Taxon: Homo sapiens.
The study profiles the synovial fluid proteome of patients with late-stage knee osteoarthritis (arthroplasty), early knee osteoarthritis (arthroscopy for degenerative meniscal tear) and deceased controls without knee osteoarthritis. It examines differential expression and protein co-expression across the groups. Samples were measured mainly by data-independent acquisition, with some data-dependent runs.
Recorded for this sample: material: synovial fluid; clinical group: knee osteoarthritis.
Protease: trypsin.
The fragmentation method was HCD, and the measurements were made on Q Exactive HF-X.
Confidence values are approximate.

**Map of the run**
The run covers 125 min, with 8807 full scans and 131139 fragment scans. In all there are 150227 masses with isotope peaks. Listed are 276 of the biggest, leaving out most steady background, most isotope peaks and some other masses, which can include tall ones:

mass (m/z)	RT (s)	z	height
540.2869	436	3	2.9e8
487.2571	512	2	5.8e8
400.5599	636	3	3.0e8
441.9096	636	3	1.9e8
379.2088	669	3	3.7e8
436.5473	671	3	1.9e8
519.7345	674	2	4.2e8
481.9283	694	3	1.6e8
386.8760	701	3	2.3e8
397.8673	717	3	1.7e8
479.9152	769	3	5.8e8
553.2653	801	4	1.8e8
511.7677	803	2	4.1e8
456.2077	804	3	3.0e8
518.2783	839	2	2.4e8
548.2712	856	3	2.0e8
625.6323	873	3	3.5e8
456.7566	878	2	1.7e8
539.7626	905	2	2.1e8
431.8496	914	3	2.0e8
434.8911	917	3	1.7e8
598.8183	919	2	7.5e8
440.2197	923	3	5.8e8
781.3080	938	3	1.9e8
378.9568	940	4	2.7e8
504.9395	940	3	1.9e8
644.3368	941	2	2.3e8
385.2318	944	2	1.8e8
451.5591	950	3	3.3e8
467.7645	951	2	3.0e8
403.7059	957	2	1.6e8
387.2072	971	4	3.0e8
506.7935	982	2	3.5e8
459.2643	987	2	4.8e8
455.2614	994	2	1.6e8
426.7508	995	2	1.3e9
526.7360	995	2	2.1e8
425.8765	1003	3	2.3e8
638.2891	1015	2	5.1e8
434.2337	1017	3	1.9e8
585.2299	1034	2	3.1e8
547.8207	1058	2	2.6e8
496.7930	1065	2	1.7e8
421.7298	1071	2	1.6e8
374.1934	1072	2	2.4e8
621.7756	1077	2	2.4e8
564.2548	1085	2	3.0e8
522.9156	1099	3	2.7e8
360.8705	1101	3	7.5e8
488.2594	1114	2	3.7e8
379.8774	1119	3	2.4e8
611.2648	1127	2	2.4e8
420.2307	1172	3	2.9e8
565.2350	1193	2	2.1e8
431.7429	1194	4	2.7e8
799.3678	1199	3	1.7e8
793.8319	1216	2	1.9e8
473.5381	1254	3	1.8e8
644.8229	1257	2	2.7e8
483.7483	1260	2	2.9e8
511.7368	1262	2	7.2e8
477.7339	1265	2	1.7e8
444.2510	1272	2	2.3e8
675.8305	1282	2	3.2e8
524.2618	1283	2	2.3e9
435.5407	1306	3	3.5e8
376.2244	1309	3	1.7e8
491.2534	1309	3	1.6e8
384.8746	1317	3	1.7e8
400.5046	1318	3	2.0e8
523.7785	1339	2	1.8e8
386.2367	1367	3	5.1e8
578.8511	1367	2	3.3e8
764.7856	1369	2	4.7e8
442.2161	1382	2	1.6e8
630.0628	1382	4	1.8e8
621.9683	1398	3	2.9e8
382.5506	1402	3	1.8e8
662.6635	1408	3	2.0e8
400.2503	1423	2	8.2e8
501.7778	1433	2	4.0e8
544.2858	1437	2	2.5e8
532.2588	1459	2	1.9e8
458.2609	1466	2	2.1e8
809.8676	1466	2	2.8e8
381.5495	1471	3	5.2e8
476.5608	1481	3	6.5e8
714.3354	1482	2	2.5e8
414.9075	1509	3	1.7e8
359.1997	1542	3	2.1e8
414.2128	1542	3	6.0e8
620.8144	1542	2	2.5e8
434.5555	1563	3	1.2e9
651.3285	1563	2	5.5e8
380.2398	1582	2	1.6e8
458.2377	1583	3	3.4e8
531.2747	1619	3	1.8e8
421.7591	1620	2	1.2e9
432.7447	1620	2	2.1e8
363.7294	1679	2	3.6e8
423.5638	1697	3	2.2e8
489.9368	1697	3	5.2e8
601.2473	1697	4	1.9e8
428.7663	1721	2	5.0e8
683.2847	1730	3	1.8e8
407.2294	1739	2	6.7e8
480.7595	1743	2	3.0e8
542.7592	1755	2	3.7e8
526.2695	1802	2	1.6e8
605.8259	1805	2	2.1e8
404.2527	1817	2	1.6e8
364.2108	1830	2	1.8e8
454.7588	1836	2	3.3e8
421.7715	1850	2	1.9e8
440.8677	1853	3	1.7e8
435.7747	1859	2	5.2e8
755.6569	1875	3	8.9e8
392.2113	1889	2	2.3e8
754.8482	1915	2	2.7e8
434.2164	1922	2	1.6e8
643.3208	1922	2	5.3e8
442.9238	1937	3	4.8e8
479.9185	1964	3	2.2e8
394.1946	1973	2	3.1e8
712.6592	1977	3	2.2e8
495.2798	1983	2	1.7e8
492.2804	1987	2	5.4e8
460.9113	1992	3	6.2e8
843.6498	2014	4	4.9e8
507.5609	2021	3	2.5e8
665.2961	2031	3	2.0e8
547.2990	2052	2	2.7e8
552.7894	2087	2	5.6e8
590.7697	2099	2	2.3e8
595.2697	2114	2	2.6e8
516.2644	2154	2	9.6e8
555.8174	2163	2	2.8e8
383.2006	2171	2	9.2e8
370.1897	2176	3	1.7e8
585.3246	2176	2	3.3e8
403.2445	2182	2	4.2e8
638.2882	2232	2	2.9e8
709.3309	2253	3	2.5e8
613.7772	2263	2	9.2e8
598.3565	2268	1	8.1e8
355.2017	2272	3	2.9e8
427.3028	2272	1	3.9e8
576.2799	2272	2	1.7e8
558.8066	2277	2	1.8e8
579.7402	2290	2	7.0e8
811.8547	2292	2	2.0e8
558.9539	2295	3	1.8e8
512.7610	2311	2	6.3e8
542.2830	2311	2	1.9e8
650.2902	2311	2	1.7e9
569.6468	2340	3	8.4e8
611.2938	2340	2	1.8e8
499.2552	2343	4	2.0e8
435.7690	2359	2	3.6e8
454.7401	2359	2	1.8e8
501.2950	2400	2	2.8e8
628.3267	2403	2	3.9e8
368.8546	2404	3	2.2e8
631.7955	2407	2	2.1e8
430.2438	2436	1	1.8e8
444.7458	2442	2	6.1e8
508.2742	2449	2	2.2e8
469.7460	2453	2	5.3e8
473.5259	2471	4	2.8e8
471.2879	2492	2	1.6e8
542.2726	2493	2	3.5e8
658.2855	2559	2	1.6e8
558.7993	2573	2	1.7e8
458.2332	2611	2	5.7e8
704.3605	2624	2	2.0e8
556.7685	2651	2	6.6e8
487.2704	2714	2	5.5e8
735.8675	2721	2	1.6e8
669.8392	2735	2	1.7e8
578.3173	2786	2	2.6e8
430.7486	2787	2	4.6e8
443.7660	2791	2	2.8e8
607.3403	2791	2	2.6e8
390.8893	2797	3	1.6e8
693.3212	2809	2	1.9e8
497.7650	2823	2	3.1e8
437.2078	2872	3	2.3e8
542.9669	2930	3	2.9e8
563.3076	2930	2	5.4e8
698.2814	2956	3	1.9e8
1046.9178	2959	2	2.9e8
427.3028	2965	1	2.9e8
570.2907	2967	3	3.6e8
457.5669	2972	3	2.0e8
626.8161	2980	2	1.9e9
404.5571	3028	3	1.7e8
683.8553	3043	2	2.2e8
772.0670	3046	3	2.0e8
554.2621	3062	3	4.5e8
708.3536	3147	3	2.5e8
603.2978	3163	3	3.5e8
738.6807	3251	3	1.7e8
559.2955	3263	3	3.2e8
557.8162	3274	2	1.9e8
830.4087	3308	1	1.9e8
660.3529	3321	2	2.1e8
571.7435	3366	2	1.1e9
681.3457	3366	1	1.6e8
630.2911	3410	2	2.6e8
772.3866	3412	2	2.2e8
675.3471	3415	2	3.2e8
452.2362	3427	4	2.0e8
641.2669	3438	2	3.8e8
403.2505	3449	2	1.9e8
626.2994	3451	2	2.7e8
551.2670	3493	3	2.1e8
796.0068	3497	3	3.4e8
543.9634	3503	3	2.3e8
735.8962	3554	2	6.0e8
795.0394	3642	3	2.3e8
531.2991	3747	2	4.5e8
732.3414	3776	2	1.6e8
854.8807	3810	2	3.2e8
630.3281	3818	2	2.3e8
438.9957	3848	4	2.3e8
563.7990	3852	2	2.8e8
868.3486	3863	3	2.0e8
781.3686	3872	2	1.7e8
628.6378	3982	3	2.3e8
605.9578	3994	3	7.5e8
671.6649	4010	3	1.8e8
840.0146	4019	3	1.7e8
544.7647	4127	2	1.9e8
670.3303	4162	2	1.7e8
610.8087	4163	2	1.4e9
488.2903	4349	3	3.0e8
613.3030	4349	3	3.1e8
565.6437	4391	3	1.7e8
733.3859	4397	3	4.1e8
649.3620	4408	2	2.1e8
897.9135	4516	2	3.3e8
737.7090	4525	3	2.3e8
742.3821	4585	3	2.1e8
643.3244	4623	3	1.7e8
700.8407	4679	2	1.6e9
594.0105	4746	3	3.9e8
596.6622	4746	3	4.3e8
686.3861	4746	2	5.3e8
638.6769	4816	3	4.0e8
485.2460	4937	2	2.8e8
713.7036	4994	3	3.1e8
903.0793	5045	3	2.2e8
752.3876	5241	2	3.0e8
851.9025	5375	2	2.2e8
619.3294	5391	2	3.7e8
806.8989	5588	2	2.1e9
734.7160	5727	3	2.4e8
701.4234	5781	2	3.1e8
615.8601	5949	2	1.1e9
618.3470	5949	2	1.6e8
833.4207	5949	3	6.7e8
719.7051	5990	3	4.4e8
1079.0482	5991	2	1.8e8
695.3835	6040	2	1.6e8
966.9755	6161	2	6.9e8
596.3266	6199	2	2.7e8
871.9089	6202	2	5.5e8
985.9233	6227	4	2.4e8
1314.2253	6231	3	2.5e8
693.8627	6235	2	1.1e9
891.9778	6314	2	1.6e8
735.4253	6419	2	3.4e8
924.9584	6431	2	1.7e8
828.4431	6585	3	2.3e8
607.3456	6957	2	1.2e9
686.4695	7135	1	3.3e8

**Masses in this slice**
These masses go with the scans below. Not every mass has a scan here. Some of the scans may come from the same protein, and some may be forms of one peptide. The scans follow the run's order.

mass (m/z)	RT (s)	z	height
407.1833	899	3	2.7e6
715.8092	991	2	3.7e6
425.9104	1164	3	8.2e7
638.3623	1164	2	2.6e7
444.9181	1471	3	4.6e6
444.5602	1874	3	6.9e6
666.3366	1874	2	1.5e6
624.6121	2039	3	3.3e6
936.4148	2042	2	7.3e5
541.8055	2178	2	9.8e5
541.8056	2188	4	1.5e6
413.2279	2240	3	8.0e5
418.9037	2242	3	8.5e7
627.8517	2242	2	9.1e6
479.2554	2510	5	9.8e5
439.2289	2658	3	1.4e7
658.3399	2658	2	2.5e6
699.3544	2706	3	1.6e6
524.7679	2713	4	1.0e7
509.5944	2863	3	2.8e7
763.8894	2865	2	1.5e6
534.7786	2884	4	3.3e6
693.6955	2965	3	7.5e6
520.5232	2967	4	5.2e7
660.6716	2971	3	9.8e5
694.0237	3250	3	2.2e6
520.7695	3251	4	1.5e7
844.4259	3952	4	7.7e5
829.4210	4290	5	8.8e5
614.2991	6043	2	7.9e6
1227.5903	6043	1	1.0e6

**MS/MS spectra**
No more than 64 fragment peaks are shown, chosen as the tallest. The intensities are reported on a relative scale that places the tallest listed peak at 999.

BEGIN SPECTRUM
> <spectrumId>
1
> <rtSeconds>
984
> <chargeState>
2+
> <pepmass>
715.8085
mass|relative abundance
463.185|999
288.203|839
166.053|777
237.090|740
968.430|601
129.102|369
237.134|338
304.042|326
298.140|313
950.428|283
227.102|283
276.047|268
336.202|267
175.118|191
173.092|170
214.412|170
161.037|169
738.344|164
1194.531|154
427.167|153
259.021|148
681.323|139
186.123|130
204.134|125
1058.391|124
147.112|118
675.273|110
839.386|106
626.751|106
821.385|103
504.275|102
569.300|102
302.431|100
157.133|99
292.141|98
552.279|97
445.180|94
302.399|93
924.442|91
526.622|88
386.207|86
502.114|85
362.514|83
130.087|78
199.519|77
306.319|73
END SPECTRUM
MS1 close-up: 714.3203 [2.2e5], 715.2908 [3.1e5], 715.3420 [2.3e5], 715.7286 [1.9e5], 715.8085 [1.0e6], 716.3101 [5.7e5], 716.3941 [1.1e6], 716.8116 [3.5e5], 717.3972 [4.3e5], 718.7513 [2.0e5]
Peptide matches:
1. VHVSEEGTEPEAM[+15.9949], probability 99%
Peaks accounted for: [(166.053, "y(1)"), (173.092, "y(2)-CH4SO"), (227.102, "internal EP"), (237.090, "y(2)"), (237.134, "b(2)"), (298.140, "internal PEA"), (336.202, "b(3)"), (445.180, "y(4)-H2O"), (463.185, "y(4)"), (552.279, "b(5)"), (681.323, "b(6)"), (738.344, "b(7)"), (821.385, "b(8)-H2O"), (839.386, "b(8)"), (950.428, "b(9)-H2O"), (968.430, "b(9)"), (1194.531, "b(11)")]

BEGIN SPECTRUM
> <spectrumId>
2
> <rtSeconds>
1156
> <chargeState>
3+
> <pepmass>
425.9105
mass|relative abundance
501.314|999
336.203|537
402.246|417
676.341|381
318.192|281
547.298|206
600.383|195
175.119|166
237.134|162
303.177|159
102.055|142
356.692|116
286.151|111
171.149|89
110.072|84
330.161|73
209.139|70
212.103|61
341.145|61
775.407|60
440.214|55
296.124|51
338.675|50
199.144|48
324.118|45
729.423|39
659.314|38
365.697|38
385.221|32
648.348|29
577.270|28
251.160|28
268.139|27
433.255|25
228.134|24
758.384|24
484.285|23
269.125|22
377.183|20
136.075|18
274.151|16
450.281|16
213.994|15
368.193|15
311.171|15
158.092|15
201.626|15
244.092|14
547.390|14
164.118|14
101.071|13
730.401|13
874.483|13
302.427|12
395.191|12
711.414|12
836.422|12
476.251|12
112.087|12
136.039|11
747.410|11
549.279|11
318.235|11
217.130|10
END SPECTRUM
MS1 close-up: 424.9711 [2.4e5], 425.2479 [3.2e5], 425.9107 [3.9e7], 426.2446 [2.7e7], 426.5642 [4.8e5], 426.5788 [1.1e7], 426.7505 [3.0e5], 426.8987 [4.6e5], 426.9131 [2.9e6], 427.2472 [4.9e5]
Peptide matches:
1. HVVPNEVVVQR, probability 99%
Peaks accounted for: [(101.071, "Q immonium"), (102.055, "E immonium"), (110.072, "H immonium"), (112.087, "R-NH3 immonium"), (158.092, "y(1)-NH3"), (171.149, "internal VV-CO"), (175.119, "y(1)"), (199.144, "internal VV"), (201.626, "y(3)++"), (209.139, "a(2)"), (212.103, "internal PN"), (217.130, "b(4)++"), (228.134, "internal VQ"), (237.134, "b(2)"), (244.092, "internal NE"), (251.160, "y(4)++"), (274.151, "b(5)++"), (286.151, "y(2)-NH3"), (303.177, "y(2)"), (311.171, "internal VPN"), (318.192, "b(3)-H2O"), (330.161, "b(6)-NH3++"), (336.203, "b(3)"), (338.675, "b(6)++"), (341.145, "internal PNE"), (385.221, "y(3)-NH3"), (402.246, "y(3)"), (433.255, "b(4)"), (440.214, "internal VPNE"), (484.285, "y(4)-NH3"), (501.314, "y(4)"), (547.298, "b(5)"), (600.383, "y(5)"), (648.348, "a(6)"), (659.314, "b(6)-NH3"), (676.341, "b(6)"), (711.414, "y(6)-H2O"), (729.423, "y(6)"), (747.410, "a(7)"), (758.384, "b(7)-NH3"), (775.407, "b(7)"), (874.483, "b(8)")]

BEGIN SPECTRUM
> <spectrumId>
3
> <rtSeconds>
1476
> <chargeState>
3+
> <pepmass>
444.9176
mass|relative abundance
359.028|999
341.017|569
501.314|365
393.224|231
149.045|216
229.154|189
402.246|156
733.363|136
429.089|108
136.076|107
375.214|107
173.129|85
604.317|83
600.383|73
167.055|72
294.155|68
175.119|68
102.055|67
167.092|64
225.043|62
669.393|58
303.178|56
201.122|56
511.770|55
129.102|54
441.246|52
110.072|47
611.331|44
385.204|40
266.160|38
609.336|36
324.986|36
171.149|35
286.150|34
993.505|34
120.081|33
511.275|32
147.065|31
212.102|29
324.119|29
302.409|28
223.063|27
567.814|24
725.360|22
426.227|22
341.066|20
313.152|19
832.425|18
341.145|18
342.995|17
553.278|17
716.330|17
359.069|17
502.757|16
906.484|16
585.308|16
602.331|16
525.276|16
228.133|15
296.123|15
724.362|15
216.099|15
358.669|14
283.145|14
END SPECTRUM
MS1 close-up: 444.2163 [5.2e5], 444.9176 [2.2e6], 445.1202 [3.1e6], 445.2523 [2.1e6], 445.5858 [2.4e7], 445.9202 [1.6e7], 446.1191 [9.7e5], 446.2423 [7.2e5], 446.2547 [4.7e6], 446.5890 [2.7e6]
Against scan 2, the neutral mass is about 57.02 Da heavier. Shared peaks include that scan's y(1), y(2), y(3), y(4) and y(5). Shifted by that mass: that scan's b(2) to 294.155, b(3) to 393.224, b(5) to 604.317, b(6) to 733.363, b(7) to 832.425.
Peptide matches:
1. H[+57.0215]VVPNEVVVQR, probability 65%
2. [+57.0215]-HVVPNEVVVQR, probability 5%
Peaks accounted for (first sequence): [(102.055, "E immonium"), (110.072, "H immonium"), (167.092, "a(1)"), (175.119, "y(1)"), (266.160, "a(2)"), (286.150, "y(2)-NH3"), (294.155, "b(2)"), (303.178, "y(2)"), (341.145, "internal PNE"), (358.669, "b(6)-NH3++"), (375.214, "b(3)-H2O"), (393.224, "b(3)"), (402.246, "y(3)"), (501.314, "y(4)"), (600.383, "y(5)"), (604.317, "b(5)"), (716.330, "b(6)-NH3"), (733.363, "b(6)"), (832.425, "b(7)")]

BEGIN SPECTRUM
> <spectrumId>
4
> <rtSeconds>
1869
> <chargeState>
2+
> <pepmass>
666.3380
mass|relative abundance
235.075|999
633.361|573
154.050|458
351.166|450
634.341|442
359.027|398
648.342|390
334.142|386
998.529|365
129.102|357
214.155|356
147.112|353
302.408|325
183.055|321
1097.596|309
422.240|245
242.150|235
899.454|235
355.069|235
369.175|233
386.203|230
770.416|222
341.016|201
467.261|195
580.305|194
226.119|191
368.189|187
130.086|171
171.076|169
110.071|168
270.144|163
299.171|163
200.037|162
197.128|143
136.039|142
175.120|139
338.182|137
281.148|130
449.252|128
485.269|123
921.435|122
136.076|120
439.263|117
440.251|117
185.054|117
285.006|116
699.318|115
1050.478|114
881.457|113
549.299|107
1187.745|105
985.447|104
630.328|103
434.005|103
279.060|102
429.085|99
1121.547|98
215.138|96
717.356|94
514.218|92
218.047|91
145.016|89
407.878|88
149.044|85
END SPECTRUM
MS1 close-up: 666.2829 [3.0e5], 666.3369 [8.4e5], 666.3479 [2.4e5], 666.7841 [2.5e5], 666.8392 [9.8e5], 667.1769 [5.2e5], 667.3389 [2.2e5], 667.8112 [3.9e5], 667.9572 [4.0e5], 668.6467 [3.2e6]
Peptide matches:
1. SM[+15.9949]VVEHPEFLK, probability 99%
Peaks accounted for: [(110.071, "H immonium"), (129.102, "y(1)-H2O"), (130.086, "y(1)-NH3"), (147.112, "y(1)"), (171.076, "b(2)-CH4SO"), (235.075, "b(2)"), (270.144, "b(3)-CH4SO"), (334.142, "b(3)"), (549.299, "y(9)++"), (633.361, "y(5)"), (699.318, "b(6)"), (770.416, "y(6)"), (881.457, "y(7)-H2O"), (899.454, "y(7)"), (998.529, "y(8)"), (1097.596, "y(9)")]

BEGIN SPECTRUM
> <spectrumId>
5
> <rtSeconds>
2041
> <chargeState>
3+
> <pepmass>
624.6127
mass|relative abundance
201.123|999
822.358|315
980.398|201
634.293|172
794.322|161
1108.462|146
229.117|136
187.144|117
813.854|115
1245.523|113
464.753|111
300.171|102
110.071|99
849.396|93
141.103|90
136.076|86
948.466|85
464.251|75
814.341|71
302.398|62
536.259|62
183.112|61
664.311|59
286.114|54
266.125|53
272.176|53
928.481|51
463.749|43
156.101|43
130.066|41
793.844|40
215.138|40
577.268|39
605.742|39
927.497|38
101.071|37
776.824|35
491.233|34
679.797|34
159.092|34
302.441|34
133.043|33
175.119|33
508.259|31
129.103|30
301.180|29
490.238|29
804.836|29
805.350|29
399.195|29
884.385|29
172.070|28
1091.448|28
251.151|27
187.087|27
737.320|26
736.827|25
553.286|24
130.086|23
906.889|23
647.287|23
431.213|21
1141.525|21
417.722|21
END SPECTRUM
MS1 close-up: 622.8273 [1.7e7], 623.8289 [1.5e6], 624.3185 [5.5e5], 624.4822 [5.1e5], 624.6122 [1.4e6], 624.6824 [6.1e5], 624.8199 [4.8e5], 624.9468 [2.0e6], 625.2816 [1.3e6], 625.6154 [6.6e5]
Peptide matches:
1. DLGNNIHQWC[+57.0215]GSNSNR, probability 99%
Peaks accounted for: [(101.071, "Q immonium"), (110.071, "H immonium"), (133.043, "C(cam) immonium"), (159.092, "W immonium"), (172.070, "internal GN"), (175.119, "y(1)"), (201.123, "a(2)"), (229.117, "b(2)"), (251.151, "internal IH"), (266.125, "internal HQ"), (286.114, "internal GNN"), (490.238, "y(4)"), (577.268, "y(5)"), (634.293, "y(6)"), (679.797, "y(11)++"), (736.827, "y(12)++"), (793.844, "y(13)++"), (794.322, "y(7)"), (813.854, "y(14)-NH3++"), (822.358, "y(14)++"), (980.398, "y(8)"), (1091.448, "y(9)-NH3"), (1108.462, "y(9)"), (1245.523, "y(10)")]

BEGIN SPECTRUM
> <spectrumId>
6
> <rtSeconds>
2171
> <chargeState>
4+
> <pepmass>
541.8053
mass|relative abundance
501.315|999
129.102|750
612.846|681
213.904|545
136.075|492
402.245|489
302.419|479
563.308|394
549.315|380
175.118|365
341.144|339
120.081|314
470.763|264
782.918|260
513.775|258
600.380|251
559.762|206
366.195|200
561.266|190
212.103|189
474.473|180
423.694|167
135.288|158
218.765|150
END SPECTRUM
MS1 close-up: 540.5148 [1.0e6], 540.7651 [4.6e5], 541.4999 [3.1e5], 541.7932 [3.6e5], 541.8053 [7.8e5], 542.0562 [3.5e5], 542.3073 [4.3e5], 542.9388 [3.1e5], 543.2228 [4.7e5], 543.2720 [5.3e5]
Peptide matches:
1. KGGVASGFK[+57.0215]HVVPNEVVVQR, probability 20%
2. KGGVASGFKH[+57.0215]VVPNEVVVQR, probability 15%
Peaks accounted for (first sequence): [(120.081, "F immonium"), (175.118, "y(1)"), (212.103, "internal PN"), (341.144, "internal PNE"), (402.245, "y(3)"), (470.763, "y(8)++"), (501.315, "y(4)"), (513.775, "b(10)++"), (563.308, "b(11)++"), (600.380, "y(5)"), (612.846, "b(12)++"), (782.918, "b(15)++")]

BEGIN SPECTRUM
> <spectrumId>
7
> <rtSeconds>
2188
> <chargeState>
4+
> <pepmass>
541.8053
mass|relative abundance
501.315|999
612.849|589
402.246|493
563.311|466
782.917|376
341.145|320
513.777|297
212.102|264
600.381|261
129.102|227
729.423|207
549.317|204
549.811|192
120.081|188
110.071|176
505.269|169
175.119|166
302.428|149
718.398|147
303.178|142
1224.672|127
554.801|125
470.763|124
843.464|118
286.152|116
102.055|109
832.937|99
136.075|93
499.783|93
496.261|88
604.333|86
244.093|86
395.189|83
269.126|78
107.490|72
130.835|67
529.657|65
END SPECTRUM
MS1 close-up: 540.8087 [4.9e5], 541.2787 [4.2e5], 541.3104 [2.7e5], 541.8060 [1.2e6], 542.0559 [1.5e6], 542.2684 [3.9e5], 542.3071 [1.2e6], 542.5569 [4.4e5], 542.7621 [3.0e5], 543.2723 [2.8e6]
Peptide matches:
1. KGGVASGFK[+57.0215]HVVPNEVVVQR, probability 35%
2. KGGVASGFKH[+57.0215]VVPNEVVVQR, probability 25%
Peaks accounted for (first sequence): [(102.055, "E immonium"), (110.071, "H immonium"), (120.081, "F immonium"), (175.119, "y(1)"), (212.102, "internal PN"), (244.093, "internal NE"), (286.152, "y(2)-NH3"), (303.178, "y(2)"), (341.145, "internal PNE"), (402.246, "y(3)"), (470.763, "y(8)++"), (501.315, "y(4)"), (505.269, "b(10)-NH3++"), (513.777, "b(10)++"), (554.801, "b(11)-NH3++"), (563.311, "b(11)++"), (600.381, "y(5)"), (604.333, "b(12)-NH3++"), (612.849, "b(12)++"), (718.398, "b(14)++"), (729.423, "y(6)"), (782.917, "b(15)++"), (843.464, "y(7)"), (1224.672, "b(12)")]

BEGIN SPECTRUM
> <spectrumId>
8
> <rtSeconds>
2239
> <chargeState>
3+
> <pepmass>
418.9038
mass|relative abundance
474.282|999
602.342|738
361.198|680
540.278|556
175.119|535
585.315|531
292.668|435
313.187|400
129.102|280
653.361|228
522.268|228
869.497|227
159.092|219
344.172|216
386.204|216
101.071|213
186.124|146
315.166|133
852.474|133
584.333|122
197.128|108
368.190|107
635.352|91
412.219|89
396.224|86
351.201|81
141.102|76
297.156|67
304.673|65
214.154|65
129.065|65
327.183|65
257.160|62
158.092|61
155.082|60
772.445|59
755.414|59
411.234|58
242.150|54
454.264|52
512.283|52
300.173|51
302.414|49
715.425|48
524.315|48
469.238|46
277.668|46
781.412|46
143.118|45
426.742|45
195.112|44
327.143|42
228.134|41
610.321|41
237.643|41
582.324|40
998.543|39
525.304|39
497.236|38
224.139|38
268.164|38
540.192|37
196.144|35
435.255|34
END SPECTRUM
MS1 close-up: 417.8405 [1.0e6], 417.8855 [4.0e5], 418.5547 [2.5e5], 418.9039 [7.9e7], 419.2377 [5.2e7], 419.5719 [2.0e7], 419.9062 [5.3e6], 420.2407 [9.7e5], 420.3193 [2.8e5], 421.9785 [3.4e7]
Peptide matches:
1. AGKEPGLQIWR, probability 99%
Peaks accounted for: [(101.071, "a(2)"), (129.065, "b(2)"), (155.082, "internal PG"), (158.092, "y(1)-NH3"), (159.092, "W immonium"), (175.119, "y(1)"), (186.124, "internal GK"), (214.154, "internal LQ-CO"), (237.643, "y(3)++"), (242.150, "internal LQ"), (257.160, "b(3)"), (268.164, "internal PGL"), (297.156, "internal GKE-H2O"), (300.173, "internal IW"), (315.166, "internal GKE"), (327.183, "b(7)++"), (344.172, "y(2)-NH3"), (361.198, "y(2)"), (368.190, "b(4)-H2O"), (386.204, "b(4)"), (396.224, "internal PGLQ"), (412.219, "internal GKEP"), (426.742, "y(7)-NH3++"), (435.255, "y(7)++"), (474.282, "y(3)"), (512.283, "a(6)"), (522.268, "b(6)-H2O"), (540.278, "b(6)"), (584.333, "y(4)-H2O"), (585.315, "y(4)-NH3"), (602.342, "y(4)"), (635.352, "b(7)-H2O"), (653.361, "b(7)"), (715.425, "y(5)"), (755.414, "y(6)-NH3"), (772.445, "y(6)"), (781.412, "b(8)"), (852.474, "y(7)-NH3"), (869.497, "y(7)"), (998.543, "y(8)")]

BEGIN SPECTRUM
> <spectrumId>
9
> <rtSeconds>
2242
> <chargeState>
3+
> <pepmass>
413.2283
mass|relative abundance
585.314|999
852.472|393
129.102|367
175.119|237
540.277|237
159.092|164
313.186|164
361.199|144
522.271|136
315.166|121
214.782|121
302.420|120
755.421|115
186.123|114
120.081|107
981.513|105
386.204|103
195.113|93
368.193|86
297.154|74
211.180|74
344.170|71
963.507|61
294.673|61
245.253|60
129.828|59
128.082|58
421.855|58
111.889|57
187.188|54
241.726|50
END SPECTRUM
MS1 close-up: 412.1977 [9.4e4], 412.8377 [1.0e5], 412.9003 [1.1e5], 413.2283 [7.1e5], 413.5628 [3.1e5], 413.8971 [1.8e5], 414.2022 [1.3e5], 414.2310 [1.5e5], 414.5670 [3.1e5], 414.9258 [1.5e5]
Against scan 8, the neutral mass is about 17.03 Da lighter. Shared peaks include that scan's b(4), b(6), y(1) and y(2). Shifted by that mass: that scan's y(4) to 585.314, y(6) to 755.421, y(7) to 852.472, y(8) to 981.513.
Peptide matches:
1. AGKEPGLQ[-17.0265]IWR, probability 70%
Peaks accounted for: [(120.081, "b(3)-H2O++"), (159.092, "W immonium"), (175.119, "y(1)"), (186.123, "internal GK"), (297.154, "internal GKE-H2O"), (315.166, "internal GKE"), (344.170, "y(2)-NH3"), (361.199, "y(2)"), (368.193, "b(4)-H2O"), (386.204, "b(4)"), (522.271, "b(6)-H2O"), (540.277, "b(6)"), (585.314, "y(4)"), (755.421, "y(6)"), (852.472, "y(7)"), (963.507, "y(8)-H2O"), (981.513, "y(8)")]

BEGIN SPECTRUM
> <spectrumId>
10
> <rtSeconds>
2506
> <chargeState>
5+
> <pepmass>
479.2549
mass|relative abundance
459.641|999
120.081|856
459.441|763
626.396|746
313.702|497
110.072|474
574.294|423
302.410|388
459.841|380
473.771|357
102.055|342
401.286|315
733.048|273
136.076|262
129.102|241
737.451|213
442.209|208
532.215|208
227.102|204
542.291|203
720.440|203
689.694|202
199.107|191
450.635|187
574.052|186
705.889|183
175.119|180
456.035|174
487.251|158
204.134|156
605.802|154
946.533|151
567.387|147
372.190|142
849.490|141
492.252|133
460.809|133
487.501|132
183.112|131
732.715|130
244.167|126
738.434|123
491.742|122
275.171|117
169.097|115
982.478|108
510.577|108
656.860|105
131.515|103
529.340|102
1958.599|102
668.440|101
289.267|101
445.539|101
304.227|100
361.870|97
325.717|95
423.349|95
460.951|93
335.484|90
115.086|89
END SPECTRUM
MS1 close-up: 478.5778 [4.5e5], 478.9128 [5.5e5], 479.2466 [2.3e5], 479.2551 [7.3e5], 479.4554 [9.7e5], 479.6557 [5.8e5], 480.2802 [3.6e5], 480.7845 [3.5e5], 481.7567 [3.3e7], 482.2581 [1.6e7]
Peptide matches:
1. VPEARPNSMVVEHPEFLK[+57.0215]AGK, probability 40%
Peaks accounted for: [(102.055, "E immonium"), (110.072, "H immonium"), (120.081, "F immonium"), (129.102, "y(1)-H2O"), (204.134, "y(2)"), (275.171, "y(3)"), (361.870, "y(9)+++"), (459.441, "y(20)^5"), (459.641, "y(20)^5 13C"), (459.841, "y(20)^5 13C2"), (473.771, "y(8)++"), (491.742, "b(9)++"), (689.694, "y(18)+++"), (705.889, "y(12)++"), (720.440, "y(6)"), (732.715, "y(19)+++"), (733.048, "y(19)+++ 13C"), (849.490, "y(7)"), (946.533, "y(8)"), (982.478, "b(9)")]

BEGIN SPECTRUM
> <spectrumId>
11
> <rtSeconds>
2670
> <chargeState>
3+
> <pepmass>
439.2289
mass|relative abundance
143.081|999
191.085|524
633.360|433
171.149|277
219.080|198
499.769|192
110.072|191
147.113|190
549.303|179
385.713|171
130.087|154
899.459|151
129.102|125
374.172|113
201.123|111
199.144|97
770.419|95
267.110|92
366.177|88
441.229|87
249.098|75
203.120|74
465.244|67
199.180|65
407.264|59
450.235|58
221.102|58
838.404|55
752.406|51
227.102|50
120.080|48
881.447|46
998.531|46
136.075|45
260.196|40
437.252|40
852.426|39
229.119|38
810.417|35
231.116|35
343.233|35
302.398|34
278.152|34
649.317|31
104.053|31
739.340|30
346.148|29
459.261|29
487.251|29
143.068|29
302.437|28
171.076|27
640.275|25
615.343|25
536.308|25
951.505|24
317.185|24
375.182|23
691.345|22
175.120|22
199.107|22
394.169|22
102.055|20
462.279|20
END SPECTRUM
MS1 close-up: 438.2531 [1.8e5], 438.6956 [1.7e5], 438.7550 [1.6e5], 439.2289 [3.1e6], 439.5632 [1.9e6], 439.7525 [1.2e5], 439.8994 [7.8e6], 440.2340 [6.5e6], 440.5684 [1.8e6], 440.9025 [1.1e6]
Against scan 4, the neutral mass is about 16.00 Da lighter. The peaks in common include that scan's y(1), y(5), y(6), y(7), y(8) and y(9)++. Moved by the same mass: scan 4's b(2) to 219.080.
Peptide matches:
1. SMVVEHPEFLK, probability 99%
Peaks accounted for: [(102.055, "E immonium"), (104.053, "M immonium"), (110.072, "H immonium"), (120.080, "F immonium"), (129.102, "y(1)-H2O"), (130.087, "y(1)-NH3"), (147.113, "y(1)"), (171.149, "internal VV-CO"), (191.085, "a(2)"), (199.107, "internal PE-CO"), (199.144, "internal VV"), (201.123, "internal VE-CO"), (203.120, "internal MV-CO"), (219.080, "b(2)"), (227.102, "internal PE"), (229.119, "internal VE"), (231.116, "internal MV"), (249.098, "internal EH-H2O"), (260.196, "y(2)"), (267.110, "internal EH"), (317.185, "y(5)++"), (366.177, "internal VEH"), (374.172, "internal PEF"), (385.713, "y(6)++"), (407.264, "y(3)"), (441.229, "y(7)-H2O++"), (450.235, "y(7)++"), (465.244, "internal VVEH"), (487.251, "internal PEFL"), (499.769, "y(8)++"), (536.308, "y(4)"), (549.303, "y(9)++"), (633.360, "y(5)"), (752.406, "y(6)-H2O"), (770.419, "y(6)"), (881.447, "y(7)-H2O"), (899.459, "y(7)"), (998.531, "y(8)")]

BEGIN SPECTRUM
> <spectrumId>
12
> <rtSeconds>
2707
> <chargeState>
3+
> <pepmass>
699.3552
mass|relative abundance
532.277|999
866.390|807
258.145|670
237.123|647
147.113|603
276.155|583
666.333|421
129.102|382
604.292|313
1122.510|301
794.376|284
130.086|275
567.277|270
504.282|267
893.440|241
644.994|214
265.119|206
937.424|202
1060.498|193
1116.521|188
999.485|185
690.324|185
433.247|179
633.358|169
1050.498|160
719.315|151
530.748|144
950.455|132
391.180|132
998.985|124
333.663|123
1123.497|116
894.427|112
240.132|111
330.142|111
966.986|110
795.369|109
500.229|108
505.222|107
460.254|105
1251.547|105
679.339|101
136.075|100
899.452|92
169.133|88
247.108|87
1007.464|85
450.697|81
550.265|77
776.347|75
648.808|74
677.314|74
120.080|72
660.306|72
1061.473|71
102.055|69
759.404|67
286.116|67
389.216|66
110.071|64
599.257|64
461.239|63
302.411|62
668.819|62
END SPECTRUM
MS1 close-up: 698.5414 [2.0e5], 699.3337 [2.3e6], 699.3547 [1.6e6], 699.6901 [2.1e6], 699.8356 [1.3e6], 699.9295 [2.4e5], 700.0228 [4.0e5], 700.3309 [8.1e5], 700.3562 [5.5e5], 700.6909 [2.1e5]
Peptide matches:
1. VPEARPN[+0.9840]SM[+15.9949]VVEHPEFLK, probability 40%
Peaks accounted for: [(102.055, "E immonium"), (110.071, "H immonium"), (120.080, "F immonium"), (129.102, "y(1)-H2O"), (130.086, "y(1)-NH3"), (147.113, "y(1)"), (169.133, "a(2)"), (500.229, "b(9)++"), (633.358, "y(5)"), (666.333, "y(11)++"), (899.452, "y(7)"), (950.455, "y(16)++"), (966.986, "y(17)-CH4SO++"), (998.985, "y(17)++"), (999.485, "y(17)++ 13C")]

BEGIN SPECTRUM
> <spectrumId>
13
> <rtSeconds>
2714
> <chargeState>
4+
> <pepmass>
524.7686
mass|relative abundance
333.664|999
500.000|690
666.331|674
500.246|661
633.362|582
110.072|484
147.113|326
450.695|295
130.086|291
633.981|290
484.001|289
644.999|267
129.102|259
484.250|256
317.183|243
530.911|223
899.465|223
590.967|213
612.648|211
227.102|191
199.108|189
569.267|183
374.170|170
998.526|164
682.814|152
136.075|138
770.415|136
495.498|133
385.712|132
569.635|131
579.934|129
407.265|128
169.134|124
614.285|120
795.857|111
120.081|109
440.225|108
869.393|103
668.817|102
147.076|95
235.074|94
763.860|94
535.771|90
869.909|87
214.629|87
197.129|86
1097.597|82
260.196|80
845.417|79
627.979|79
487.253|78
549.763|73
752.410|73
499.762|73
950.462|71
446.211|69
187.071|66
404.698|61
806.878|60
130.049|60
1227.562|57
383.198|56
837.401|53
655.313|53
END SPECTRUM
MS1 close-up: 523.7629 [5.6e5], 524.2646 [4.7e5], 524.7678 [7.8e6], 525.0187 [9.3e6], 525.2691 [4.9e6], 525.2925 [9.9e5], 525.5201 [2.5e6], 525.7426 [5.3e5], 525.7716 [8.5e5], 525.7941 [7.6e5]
Compared with scan 4, this peptide measures about 764.38 Da heavier. The peaks in common include that scan's y(1), y(5), y(6), y(7), y(8) and y(9).
Peptide matches:
1. VPEARPN[+0.9840]SM[+15.9949]VVEHPEFLK, probability 90%
Peaks accounted for: [(110.072, "H immonium"), (120.081, "F immonium"), (129.102, "y(1)-H2O"), (130.086, "y(1)-NH3"), (147.113, "y(1)"), (169.134, "a(2)"), (197.129, "b(2)"), (199.108, "internal PE-CO"), (227.102, "internal PE"), (235.074, "internal SM[+15.9949]"), (260.196, "y(2)"), (317.183, "y(5)++"), (374.170, "internal PEF"), (383.198, "b(7)++"), (385.712, "y(6)++"), (407.265, "y(3)"), (440.225, "internal ARPN[+0.9840]"), (487.253, "internal PEFL"), (499.762, "y(8)++"), (500.000, "y(17)++++"), (500.246, "y(17)++++ 13C"), (549.763, "b(10)++"), (590.967, "y(15)+++"), (633.362, "y(5)"), (633.981, "y(16)+++"), (655.313, "b(12)-NH3++"), (666.331, "y(11)++"), (752.410, "y(6)-H2O"), (763.860, "y(13)-NH3++"), (770.415, "y(6)"), (899.465, "y(7)"), (950.462, "y(16)++"), (998.526, "y(8)"), (1097.597, "y(9)")]

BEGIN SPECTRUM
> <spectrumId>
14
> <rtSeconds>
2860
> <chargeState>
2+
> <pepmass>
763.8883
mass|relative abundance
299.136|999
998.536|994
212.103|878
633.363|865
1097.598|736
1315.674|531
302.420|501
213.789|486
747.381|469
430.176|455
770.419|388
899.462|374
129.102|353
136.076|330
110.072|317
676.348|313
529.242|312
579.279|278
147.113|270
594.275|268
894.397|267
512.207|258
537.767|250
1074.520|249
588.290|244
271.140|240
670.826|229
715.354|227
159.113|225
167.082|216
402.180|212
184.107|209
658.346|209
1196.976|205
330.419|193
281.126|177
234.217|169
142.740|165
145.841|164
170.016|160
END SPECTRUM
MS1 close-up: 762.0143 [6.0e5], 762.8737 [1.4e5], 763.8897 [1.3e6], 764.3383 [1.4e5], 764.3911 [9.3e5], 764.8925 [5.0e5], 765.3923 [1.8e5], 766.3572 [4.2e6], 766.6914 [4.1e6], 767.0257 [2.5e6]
Compared with scan 11, the neutral mass is about 211.10 Da heavier. Shared peaks include scan 11's y(1), y(5), y(6), y(7) and y(8). Shifted by that mass: scan 11's b(2) to 430.176 (b(4) here).
Peptide matches:
1. PNSMVVEHPEFLK, probability 99%
Peaks accounted for: [(110.072, "H immonium"), (129.102, "y(1)-H2O"), (147.113, "y(1)"), (184.107, "a(2)"), (212.103, "b(2)"), (271.140, "a(3)"), (281.126, "b(3)-H2O"), (299.136, "b(3)"), (402.180, "a(4)"), (430.176, "b(4)"), (529.242, "b(5)"), (633.363, "y(5)"), (658.346, "y(11)++"), (715.354, "y(12)++"), (770.419, "y(6)"), (899.462, "y(7)"), (998.536, "y(8)"), (1097.598, "y(9)"), (1315.674, "y(11)")]

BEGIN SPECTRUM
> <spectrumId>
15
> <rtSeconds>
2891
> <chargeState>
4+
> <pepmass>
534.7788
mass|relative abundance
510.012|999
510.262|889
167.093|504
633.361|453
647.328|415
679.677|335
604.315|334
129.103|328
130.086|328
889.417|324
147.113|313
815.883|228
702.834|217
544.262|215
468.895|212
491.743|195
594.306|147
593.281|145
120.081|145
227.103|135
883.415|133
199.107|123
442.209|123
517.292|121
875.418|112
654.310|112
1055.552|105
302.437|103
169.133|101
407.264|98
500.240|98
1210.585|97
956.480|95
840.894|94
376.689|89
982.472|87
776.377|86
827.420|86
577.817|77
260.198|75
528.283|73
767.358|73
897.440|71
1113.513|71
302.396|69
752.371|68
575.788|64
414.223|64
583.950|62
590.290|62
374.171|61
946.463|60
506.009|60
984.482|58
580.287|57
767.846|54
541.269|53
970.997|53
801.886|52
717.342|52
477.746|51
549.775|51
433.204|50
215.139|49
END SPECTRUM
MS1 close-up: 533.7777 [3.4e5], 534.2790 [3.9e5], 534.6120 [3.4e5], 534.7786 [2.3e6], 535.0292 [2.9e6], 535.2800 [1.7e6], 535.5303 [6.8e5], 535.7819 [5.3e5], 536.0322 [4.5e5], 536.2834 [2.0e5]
Relative to scan 11, this peptide measures about 820.42 Da heavier. Shared peaks include scan 11's y(1), y(2), y(3) and y(5).
Peptide matches:
1. VPEARPNSMVVEH[+57.0215]PEFLK, probability 75%
Peaks accounted for: [(120.081, "F immonium"), (129.103, "y(1)-H2O"), (130.086, "y(1)-NH3"), (147.113, "y(1)"), (169.133, "a(2)"), (260.198, "y(2)"), (374.171, "internal PEF"), (407.264, "y(3)"), (414.223, "y(6)++"), (491.743, "b(9)++"), (510.012, "y(17)++++"), (510.262, "y(17)++++ 13C"), (528.283, "y(8)++"), (541.269, "b(10)++"), (577.817, "y(9)++"), (604.315, "y(15)+++"), (633.361, "y(5)"), (647.328, "y(16)+++"), (679.677, "y(17)+++"), (752.371, "b(13)++"), (897.440, "y(15)-NH3++"), (956.480, "y(7)"), (982.472, "b(9)"), (1055.552, "y(8)")]

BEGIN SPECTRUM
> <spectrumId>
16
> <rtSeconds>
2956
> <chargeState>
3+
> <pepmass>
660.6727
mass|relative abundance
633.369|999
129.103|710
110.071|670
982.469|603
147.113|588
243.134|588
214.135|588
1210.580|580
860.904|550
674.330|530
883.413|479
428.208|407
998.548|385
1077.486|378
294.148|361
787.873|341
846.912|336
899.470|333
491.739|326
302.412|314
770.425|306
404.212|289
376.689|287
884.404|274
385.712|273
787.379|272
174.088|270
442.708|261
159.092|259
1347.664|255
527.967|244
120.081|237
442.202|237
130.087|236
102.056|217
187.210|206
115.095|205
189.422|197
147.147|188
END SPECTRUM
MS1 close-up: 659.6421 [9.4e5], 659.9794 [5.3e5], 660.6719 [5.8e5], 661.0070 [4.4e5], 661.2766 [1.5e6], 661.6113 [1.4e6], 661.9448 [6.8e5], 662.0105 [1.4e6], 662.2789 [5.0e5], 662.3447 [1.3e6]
Compared with scan 14, the neutral mass is about 453.23 Da heavier. Recurring here: scan 14's y(1), y(5), y(6), y(7) and y(8). Shifted by that mass: that scan's b(4) to 883.413 (b(8) here), b(5) to 982.469 (b(9) here).
Peptide matches:
1. PEARPNSMVVEHPEFLK, probability 99%
Peaks accounted for: [(102.056, "E immonium"), (110.071, "H immonium"), (120.081, "F immonium"), (129.103, "y(1)-H2O"), (130.087, "y(1)-NH3"), (147.113, "y(1)"), (376.689, "b(7)++"), (385.712, "y(6)++"), (442.202, "b(8)++"), (442.708, "b(8)++ 13C"), (491.739, "b(9)++"), (633.369, "y(5)"), (674.330, "b(12)++"), (770.425, "y(6)"), (787.379, "b(14)++"), (787.873, "b(14)++ 13C"), (860.904, "b(15)++"), (883.413, "b(8)"), (899.470, "y(7)"), (982.469, "b(9)"), (998.548, "y(8)"), (1210.580, "b(11)"), (1347.664, "b(12)")]

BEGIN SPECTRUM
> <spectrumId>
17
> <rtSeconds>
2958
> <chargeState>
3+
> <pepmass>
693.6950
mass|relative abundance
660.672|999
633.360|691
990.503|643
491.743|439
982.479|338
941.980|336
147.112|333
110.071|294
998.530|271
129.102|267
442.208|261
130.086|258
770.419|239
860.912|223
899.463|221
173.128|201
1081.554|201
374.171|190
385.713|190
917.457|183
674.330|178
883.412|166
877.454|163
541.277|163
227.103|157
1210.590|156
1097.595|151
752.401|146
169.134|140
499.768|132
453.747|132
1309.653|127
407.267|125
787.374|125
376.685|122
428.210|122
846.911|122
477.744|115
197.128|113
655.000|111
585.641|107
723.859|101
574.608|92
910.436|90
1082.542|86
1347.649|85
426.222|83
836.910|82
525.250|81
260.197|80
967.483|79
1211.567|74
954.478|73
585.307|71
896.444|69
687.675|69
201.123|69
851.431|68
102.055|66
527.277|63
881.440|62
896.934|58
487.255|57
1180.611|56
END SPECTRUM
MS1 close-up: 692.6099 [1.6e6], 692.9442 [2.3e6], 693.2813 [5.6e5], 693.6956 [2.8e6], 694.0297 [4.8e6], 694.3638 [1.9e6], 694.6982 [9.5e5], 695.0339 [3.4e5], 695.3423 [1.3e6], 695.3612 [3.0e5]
Against scan 16, this peptide measures about 99.07 Da heavier. The peaks in common include scan 16's y(1), y(5), y(6), y(6)++, y(7) and y(8). Shifted by that mass, divided by the ion's charge: that scan's b(7)++ to 426.222 (b(8)++ here), b(8) to 982.479 (b(9) here), b(8)++ to 491.743 (b(9)++ here), b(9) to 1081.554 (b(10) here), b(9)++ to 541.277 (b(10)++ here).
Peptide matches:
1. VPEARPNSMVVEHPEFLK, probability 99%
Peaks accounted for: [(102.055, "E immonium"), (110.071, "H immonium"), (129.102, "y(1)-H2O"), (130.086, "y(1)-NH3"), (147.112, "y(1)"), (169.134, "a(2)"), (197.128, "b(2)"), (227.103, "internal PE"), (260.197, "y(2)"), (374.171, "internal PEF"), (385.713, "y(6)++"), (407.267, "y(3)"), (426.222, "b(8)++"), (487.255, "internal PEFL"), (491.743, "b(9)++"), (499.768, "y(8)++"), (541.277, "b(10)++"), (585.307, "y(15)+++"), (585.641, "y(15)+++ 13C"), (633.360, "y(5)"), (660.672, "y(17)+++"), (723.859, "b(13)++"), (752.401, "y(6)-H2O"), (770.419, "y(6)"), (836.910, "b(15)++"), (851.431, "b(8)"), (877.454, "y(15)++"), (881.440, "y(7)-H2O"), (899.463, "y(7)"), (910.436, "b(16)++"), (941.980, "y(16)++"), (954.478, "a(9)"), (982.479, "b(9)"), (990.503, "y(17)++"), (998.530, "y(8)"), (1081.554, "b(10)"), (1097.595, "y(9)"), (1180.611, "b(11)"), (1309.653, "b(12)")]

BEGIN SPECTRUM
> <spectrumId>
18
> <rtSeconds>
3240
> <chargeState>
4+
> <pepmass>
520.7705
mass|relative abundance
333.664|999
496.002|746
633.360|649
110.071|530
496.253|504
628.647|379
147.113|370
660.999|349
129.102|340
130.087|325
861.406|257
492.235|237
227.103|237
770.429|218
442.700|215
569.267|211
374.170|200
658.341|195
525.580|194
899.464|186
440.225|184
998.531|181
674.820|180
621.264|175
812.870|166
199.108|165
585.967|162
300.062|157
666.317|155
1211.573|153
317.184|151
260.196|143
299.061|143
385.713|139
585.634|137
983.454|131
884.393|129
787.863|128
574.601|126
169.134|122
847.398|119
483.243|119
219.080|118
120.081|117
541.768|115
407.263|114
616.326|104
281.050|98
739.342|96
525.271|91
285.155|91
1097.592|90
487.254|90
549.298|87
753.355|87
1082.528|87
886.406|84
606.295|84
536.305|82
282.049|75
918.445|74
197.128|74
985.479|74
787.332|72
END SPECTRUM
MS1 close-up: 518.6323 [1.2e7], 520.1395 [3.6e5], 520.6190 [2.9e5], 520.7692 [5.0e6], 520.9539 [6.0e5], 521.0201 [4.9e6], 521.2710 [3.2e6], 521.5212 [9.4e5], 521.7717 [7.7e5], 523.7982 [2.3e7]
Compared with scan 17, the neutral mass is about 0.99 Da heavier. The peaks in common include scan 17's y(2), y(3), y(5), y(6), y(6)++, y(7), y(8) and y(9). Moved by the same mass, divided by the ion's charge: scan 17's b(9) to 983.454, b(9)++ to 492.235, b(10) to 1082.528, b(10)++ to 541.768, y(15)+++ to 585.634.
Peptide matches:
1. VPEARPN[+0.9840]SMVVEHPEFLK, probability 90%
Peaks accounted for: [(110.071, "H immonium"), (120.081, "F immonium"), (129.102, "y(1)-H2O"), (130.087, "y(1)-NH3"), (147.113, "y(1)"), (169.134, "a(2)"), (197.128, "b(2)"), (199.108, "internal PE-CO"), (219.080, "internal SM"), (227.103, "internal PE"), (260.196, "y(2)"), (317.184, "y(5)++"), (374.170, "internal PEF"), (385.713, "y(6)++"), (407.263, "y(3)"), (440.225, "internal ARPN[+0.9840]"), (483.243, "b(13)+++"), (487.254, "internal PEFL"), (492.235, "b(9)++"), (496.002, "y(17)++++"), (496.253, "y(17)++++ 13C"), (536.305, "y(4)"), (541.768, "b(10)++"), (549.298, "y(9)++"), (585.634, "y(15)+++"), (585.967, "y(15)+++ 13C"), (616.326, "y(5)-NH3"), (628.647, "y(16)+++"), (633.360, "y(5)"), (658.341, "y(11)++"), (660.999, "y(17)+++"), (666.317, "internal PEARPN[+0.9840]"), (770.429, "y(6)"), (899.464, "y(7)"), (983.454, "b(9)"), (998.531, "y(8)"), (1082.528, "b(10)"), (1097.592, "y(9)")]

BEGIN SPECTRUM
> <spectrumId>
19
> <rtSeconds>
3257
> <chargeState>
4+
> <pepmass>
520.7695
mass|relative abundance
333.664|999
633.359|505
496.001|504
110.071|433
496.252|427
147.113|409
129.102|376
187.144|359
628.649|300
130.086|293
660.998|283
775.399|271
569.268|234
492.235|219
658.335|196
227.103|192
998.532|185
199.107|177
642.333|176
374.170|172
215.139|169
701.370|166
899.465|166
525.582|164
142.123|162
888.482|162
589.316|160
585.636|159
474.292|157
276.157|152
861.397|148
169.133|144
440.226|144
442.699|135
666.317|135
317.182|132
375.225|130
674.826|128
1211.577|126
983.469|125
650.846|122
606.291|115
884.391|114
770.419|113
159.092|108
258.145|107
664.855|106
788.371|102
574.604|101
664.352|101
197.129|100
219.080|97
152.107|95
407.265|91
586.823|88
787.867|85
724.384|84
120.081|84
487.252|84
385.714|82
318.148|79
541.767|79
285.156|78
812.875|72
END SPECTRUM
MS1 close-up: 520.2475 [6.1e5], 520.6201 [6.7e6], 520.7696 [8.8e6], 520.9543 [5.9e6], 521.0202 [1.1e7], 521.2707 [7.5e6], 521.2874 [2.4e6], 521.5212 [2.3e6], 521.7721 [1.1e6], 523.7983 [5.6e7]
Same precursor as scan 18 and at about the same time. The peaks in common include that scan's y(6)++, y(7), y(8), y(11)++, y(15)+++, y(16)+++, y(17)+++ and y(17)++++.
Peptide matches:
1. VPEARPN[+0.9840]SMVVEHPEFLK, probability 90%
Peaks accounted for: [(110.071, "H immonium"), (120.081, "F immonium"), (129.102, "y(1)-H2O"), (130.086, "y(1)-NH3"), (147.113, "y(1)"), (169.133, "a(2)"), (197.129, "b(2)"), (317.182, "y(5)++"), (318.148, "internal SMV"), (374.170, "internal PEF"), (385.714, "y(6)++"), (407.265, "y(3)"), (440.226, "internal ARPN[+0.9840]"), (487.252, "internal PEFL"), (492.235, "b(9)++"), (496.001, "y(17)++++"), (496.252, "y(17)++++ 13C"), (541.767, "b(10)++"), (585.636, "y(15)+++"), (628.649, "y(16)+++"), (633.359, "y(5)"), (658.335, "y(11)++"), (660.998, "y(17)+++"), (666.317, "internal PEARPN[+0.9840]"), (770.419, "y(6)"), (899.465, "y(7)"), (983.469, "b(9)"), (998.532, "y(8)")]

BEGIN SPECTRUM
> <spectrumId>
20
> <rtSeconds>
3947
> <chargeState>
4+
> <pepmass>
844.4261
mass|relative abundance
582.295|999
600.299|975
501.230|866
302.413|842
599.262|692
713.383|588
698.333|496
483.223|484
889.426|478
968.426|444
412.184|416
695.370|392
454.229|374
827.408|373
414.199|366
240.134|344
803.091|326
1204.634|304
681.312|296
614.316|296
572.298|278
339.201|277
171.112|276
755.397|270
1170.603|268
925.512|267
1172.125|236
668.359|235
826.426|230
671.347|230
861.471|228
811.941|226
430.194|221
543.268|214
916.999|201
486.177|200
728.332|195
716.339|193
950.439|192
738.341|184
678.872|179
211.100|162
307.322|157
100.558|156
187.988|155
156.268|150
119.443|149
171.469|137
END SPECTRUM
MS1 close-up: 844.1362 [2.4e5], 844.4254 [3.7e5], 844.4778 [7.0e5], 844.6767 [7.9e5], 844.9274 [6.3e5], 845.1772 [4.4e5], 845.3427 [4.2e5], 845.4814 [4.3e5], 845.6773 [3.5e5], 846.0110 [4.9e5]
Peptide matches:
1. VHVSEEGTEPEAM[+15.9949]LQVLGPK[+57.0215]PALPAGTEDTAK, probability 35%
Peaks accounted for: [(339.201, "internal LPAG"), (681.312, "b(6)"), (738.341, "b(7)"), (755.397, "y(15)++"), (803.091, "y(23)+++"), (811.941, "y(16)++"), (861.471, "y(17)++"), (889.426, "y(9)"), (916.999, "y(18)-NH3++"), (925.512, "y(18)++"), (968.426, "b(9)"), (1170.603, "y(12)")]

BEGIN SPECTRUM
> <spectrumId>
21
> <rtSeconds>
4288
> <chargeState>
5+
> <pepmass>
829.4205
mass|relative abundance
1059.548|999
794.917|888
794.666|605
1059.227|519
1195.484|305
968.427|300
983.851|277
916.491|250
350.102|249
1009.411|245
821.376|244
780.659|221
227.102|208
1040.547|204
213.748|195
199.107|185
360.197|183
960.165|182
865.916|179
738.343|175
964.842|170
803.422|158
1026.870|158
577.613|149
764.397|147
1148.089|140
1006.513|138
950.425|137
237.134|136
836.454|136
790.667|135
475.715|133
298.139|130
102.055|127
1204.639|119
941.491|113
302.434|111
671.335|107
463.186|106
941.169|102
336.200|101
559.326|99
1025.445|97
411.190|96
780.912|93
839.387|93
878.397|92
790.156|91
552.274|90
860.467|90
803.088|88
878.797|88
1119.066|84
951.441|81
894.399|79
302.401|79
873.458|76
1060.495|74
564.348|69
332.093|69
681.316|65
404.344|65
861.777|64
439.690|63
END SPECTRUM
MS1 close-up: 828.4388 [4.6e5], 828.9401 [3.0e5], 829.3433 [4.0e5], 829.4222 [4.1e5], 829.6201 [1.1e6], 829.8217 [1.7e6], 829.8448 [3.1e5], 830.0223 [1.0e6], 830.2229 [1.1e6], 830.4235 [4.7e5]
Peptide matches:
1. VHVSEEGTEPEAMLQVLGPKPALPAGTEDTAK[+57.0215]EDAANRK, probability 25%
Peaks accounted for: [(102.055, "E immonium"), (199.107, "internal EP-CO"), (227.102, "internal EP"), (237.134, "b(2)"), (298.139, "internal PEA"), (336.200, "b(3)"), (411.190, "b(8)-H2O++"), (475.715, "b(9)-H2O++"), (552.274, "b(5)"), (559.326, "y(5)"), (577.613, "y(16)+++"), (671.335, "y(19)+++"), (681.316, "b(6)"), (738.343, "b(7)"), (803.088, "y(23)+++"), (803.422, "y(23)+++ 13C"), (821.376, "b(8)-H2O"), (839.387, "b(8)"), (865.916, "y(16)++"), (878.797, "y(25)+++"), (916.491, "y(26)+++"), (950.425, "b(9)-H2O"), (960.165, "y(27)+++"), (968.427, "b(9)"), (983.851, "y(28)+++"), (1006.513, "y(19)++"), (1026.870, "y(29)+++"), (1059.227, "y(30)+++"), (1059.548, "y(9)"), (1119.066, "y(21)++")]

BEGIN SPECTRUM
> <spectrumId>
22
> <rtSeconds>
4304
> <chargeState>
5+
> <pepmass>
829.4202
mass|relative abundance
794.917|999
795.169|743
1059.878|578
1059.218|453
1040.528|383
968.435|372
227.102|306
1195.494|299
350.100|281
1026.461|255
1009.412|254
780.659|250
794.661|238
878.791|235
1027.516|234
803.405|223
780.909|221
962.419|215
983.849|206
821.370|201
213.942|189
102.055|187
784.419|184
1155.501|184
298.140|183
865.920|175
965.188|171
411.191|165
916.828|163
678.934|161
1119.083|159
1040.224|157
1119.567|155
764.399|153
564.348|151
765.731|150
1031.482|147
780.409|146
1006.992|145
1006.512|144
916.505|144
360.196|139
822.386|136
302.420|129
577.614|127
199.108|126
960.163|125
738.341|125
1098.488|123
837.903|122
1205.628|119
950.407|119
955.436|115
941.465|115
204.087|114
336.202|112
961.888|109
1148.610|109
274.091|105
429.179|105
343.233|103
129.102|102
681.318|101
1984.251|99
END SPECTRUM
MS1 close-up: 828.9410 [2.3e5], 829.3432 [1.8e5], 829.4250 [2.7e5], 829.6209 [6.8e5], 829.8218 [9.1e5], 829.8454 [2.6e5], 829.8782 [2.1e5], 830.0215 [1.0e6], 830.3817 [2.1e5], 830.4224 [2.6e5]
Peptide matches:
1. VHVSEEGTEPEAMLQVLGPKPALPAGTEDTAK[+57.0215]EDAANRK, probability 30%
Peaks accounted for: [(102.055, "E immonium"), (129.102, "y(1)-H2O"), (298.140, "internal PEA"), (336.202, "b(3)"), (411.191, "b(8)-H2O++"), (429.179, "internal PEAM"), (577.614, "y(16)+++"), (681.318, "b(6)"), (738.341, "b(7)"), (803.405, "y(7)"), (821.370, "b(8)-H2O"), (865.920, "y(16)++"), (878.791, "y(25)+++"), (916.505, "y(26)+++"), (950.407, "b(9)-H2O"), (960.163, "y(27)+++"), (968.435, "b(9)"), (983.849, "y(28)+++"), (1006.512, "y(19)++"), (1059.218, "y(30)+++"), (1119.083, "y(21)++")]

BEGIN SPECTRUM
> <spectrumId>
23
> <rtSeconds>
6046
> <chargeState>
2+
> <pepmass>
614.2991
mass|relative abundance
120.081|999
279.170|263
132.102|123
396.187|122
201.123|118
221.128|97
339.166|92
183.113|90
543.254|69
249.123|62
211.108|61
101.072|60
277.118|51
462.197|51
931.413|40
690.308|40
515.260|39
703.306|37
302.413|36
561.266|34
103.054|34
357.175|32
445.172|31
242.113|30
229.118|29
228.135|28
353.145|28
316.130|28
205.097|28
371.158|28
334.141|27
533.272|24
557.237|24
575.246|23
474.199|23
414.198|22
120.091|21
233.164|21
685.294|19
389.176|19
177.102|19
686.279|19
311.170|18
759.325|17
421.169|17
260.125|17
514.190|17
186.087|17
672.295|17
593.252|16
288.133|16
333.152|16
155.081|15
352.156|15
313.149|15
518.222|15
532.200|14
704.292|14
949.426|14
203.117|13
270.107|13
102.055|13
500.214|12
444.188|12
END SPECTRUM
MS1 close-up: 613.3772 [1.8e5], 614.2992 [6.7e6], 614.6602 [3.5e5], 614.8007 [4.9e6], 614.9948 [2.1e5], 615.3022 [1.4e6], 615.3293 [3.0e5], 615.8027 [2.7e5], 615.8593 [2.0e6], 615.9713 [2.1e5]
Peptide matches:
1. EVQGFESATFL, probability 99%
Peaks accounted for: [(101.072, "Q immonium"), (102.055, "a(1)"), (120.081, "F immonium"), (132.102, "y(1)"), (177.102, "internal GF-CO"), (186.087, "internal QG"), (201.123, "a(2)"), (205.097, "internal GF"), (211.108, "b(2)-H2O"), (221.128, "internal TF-CO"), (228.135, "internal VQ"), (229.118, "b(2)"), (242.113, "internal SAT-H2O"), (249.123, "internal TF"), (260.125, "internal SAT"), (277.118, "internal FE"), (279.170, "y(2)"), (316.130, "internal GFE-H2O"), (334.141, "internal GFE"), (339.166, "b(3)-H2O"), (357.175, "b(3)"), (396.187, "b(4)-H2O"), (414.198, "b(4)"), (421.169, "internal GFES"), (462.197, "internal QGFE"), (533.272, "a(5)"), (543.254, "b(5)-H2O"), (561.266, "b(5)"), (672.295, "b(6)-H2O"), (690.308, "b(6)"), (759.325, "b(7)-H2O"), (931.413, "b(9)-H2O"), (949.426, "b(9)")]

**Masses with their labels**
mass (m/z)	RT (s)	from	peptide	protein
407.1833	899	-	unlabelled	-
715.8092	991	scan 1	VHVSEEGTEPEAM[+15.9949]	GSN
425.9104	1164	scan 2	HVVPNEVVVQR	GSN
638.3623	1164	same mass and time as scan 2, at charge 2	HVVPNEVVVQR	GSN
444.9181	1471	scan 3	H[+57.0215]VVPNEVVVQR (uncertain)	GSN, if the peptide is right
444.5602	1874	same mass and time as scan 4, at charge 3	SM[+15.9949]VVEHPEFLK	GSN
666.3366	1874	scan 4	SM[+15.9949]VVEHPEFLK	GSN
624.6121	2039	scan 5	DLGNNIHQWC[+57.0215]GSNSNR	GSN
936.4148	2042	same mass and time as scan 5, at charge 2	DLGNNIHQWC[+57.0215]GSNSNR	GSN
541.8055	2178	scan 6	KGGVASGFK[+57.0215]HVVPNEVVVQR (only a guess)	GSN, if the peptide is right
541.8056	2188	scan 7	KGGVASGFK[+57.0215]HVVPNEVVVQR (only a guess)	GSN, if the peptide is right
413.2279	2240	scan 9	AGKEPGLQ[-17.0265]IWR (uncertain)	GSN, if the peptide is right
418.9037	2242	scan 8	AGKEPGLQIWR	GSN
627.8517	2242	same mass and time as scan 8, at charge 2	AGKEPGLQIWR	GSN
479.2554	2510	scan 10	VPEARPNSMVVEHPEFLK[+57.0215]AGK (only a guess)	GSN, if the peptide is right
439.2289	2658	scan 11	SMVVEHPEFLK	GSN
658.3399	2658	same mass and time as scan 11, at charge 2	SMVVEHPEFLK	GSN
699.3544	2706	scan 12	VPEARPN[+0.9840]SM[+15.9949]VVEHPEFLK (only a guess)	GSN, if the peptide is right
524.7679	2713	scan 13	VPEARPN[+0.9840]SM[+15.9949]VVEHPEFLK	GSN
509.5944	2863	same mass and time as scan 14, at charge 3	PNSMVVEHPEFLK	GSN
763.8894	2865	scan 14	PNSMVVEHPEFLK	GSN
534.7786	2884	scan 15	VPEARPNSMVVEH[+57.0215]PEFLK (uncertain)	GSN, if the peptide is right
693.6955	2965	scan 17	VPEARPNSMVVEHPEFLK	GSN
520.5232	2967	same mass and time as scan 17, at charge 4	VPEARPNSMVVEHPEFLK	GSN
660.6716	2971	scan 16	PEARPNSMVVEHPEFLK	GSN
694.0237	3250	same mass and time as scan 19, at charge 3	VPEARPN[+0.9840]SMVVEHPEFLK	GSN
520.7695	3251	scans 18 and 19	VPEARPN[+0.9840]SMVVEHPEFLK	GSN
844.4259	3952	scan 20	VHVSEEGTEPEAM[+15.9949]LQVLGPK[+57.0215]PALPAGTEDTAK (only a guess)	GSN, if the peptide is right
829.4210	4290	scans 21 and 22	VHVSEEGTEPEAMLQVLGPKPALPAGTEDTAK[+57.0215]EDAANRK (only a guess)	GSN, if the peptide is right
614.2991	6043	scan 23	EVQGFESATFL	GSN
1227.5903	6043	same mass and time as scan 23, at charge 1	EVQGFESATFL	GSN

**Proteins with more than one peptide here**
- Scans 1, 2, 4, 5, 8, 11, 13, 14, 16, 17, 18, 19 and 23: 9 peptides of Gelsolin (GSN, P06396). These scans cover residues 44-72, 148-158, 178-188, 219-234 and 258-270 of its 782 residues. Scans 3, 6, 7, 9, 10, 12, 15, 20, 21 and 22 may belong here too.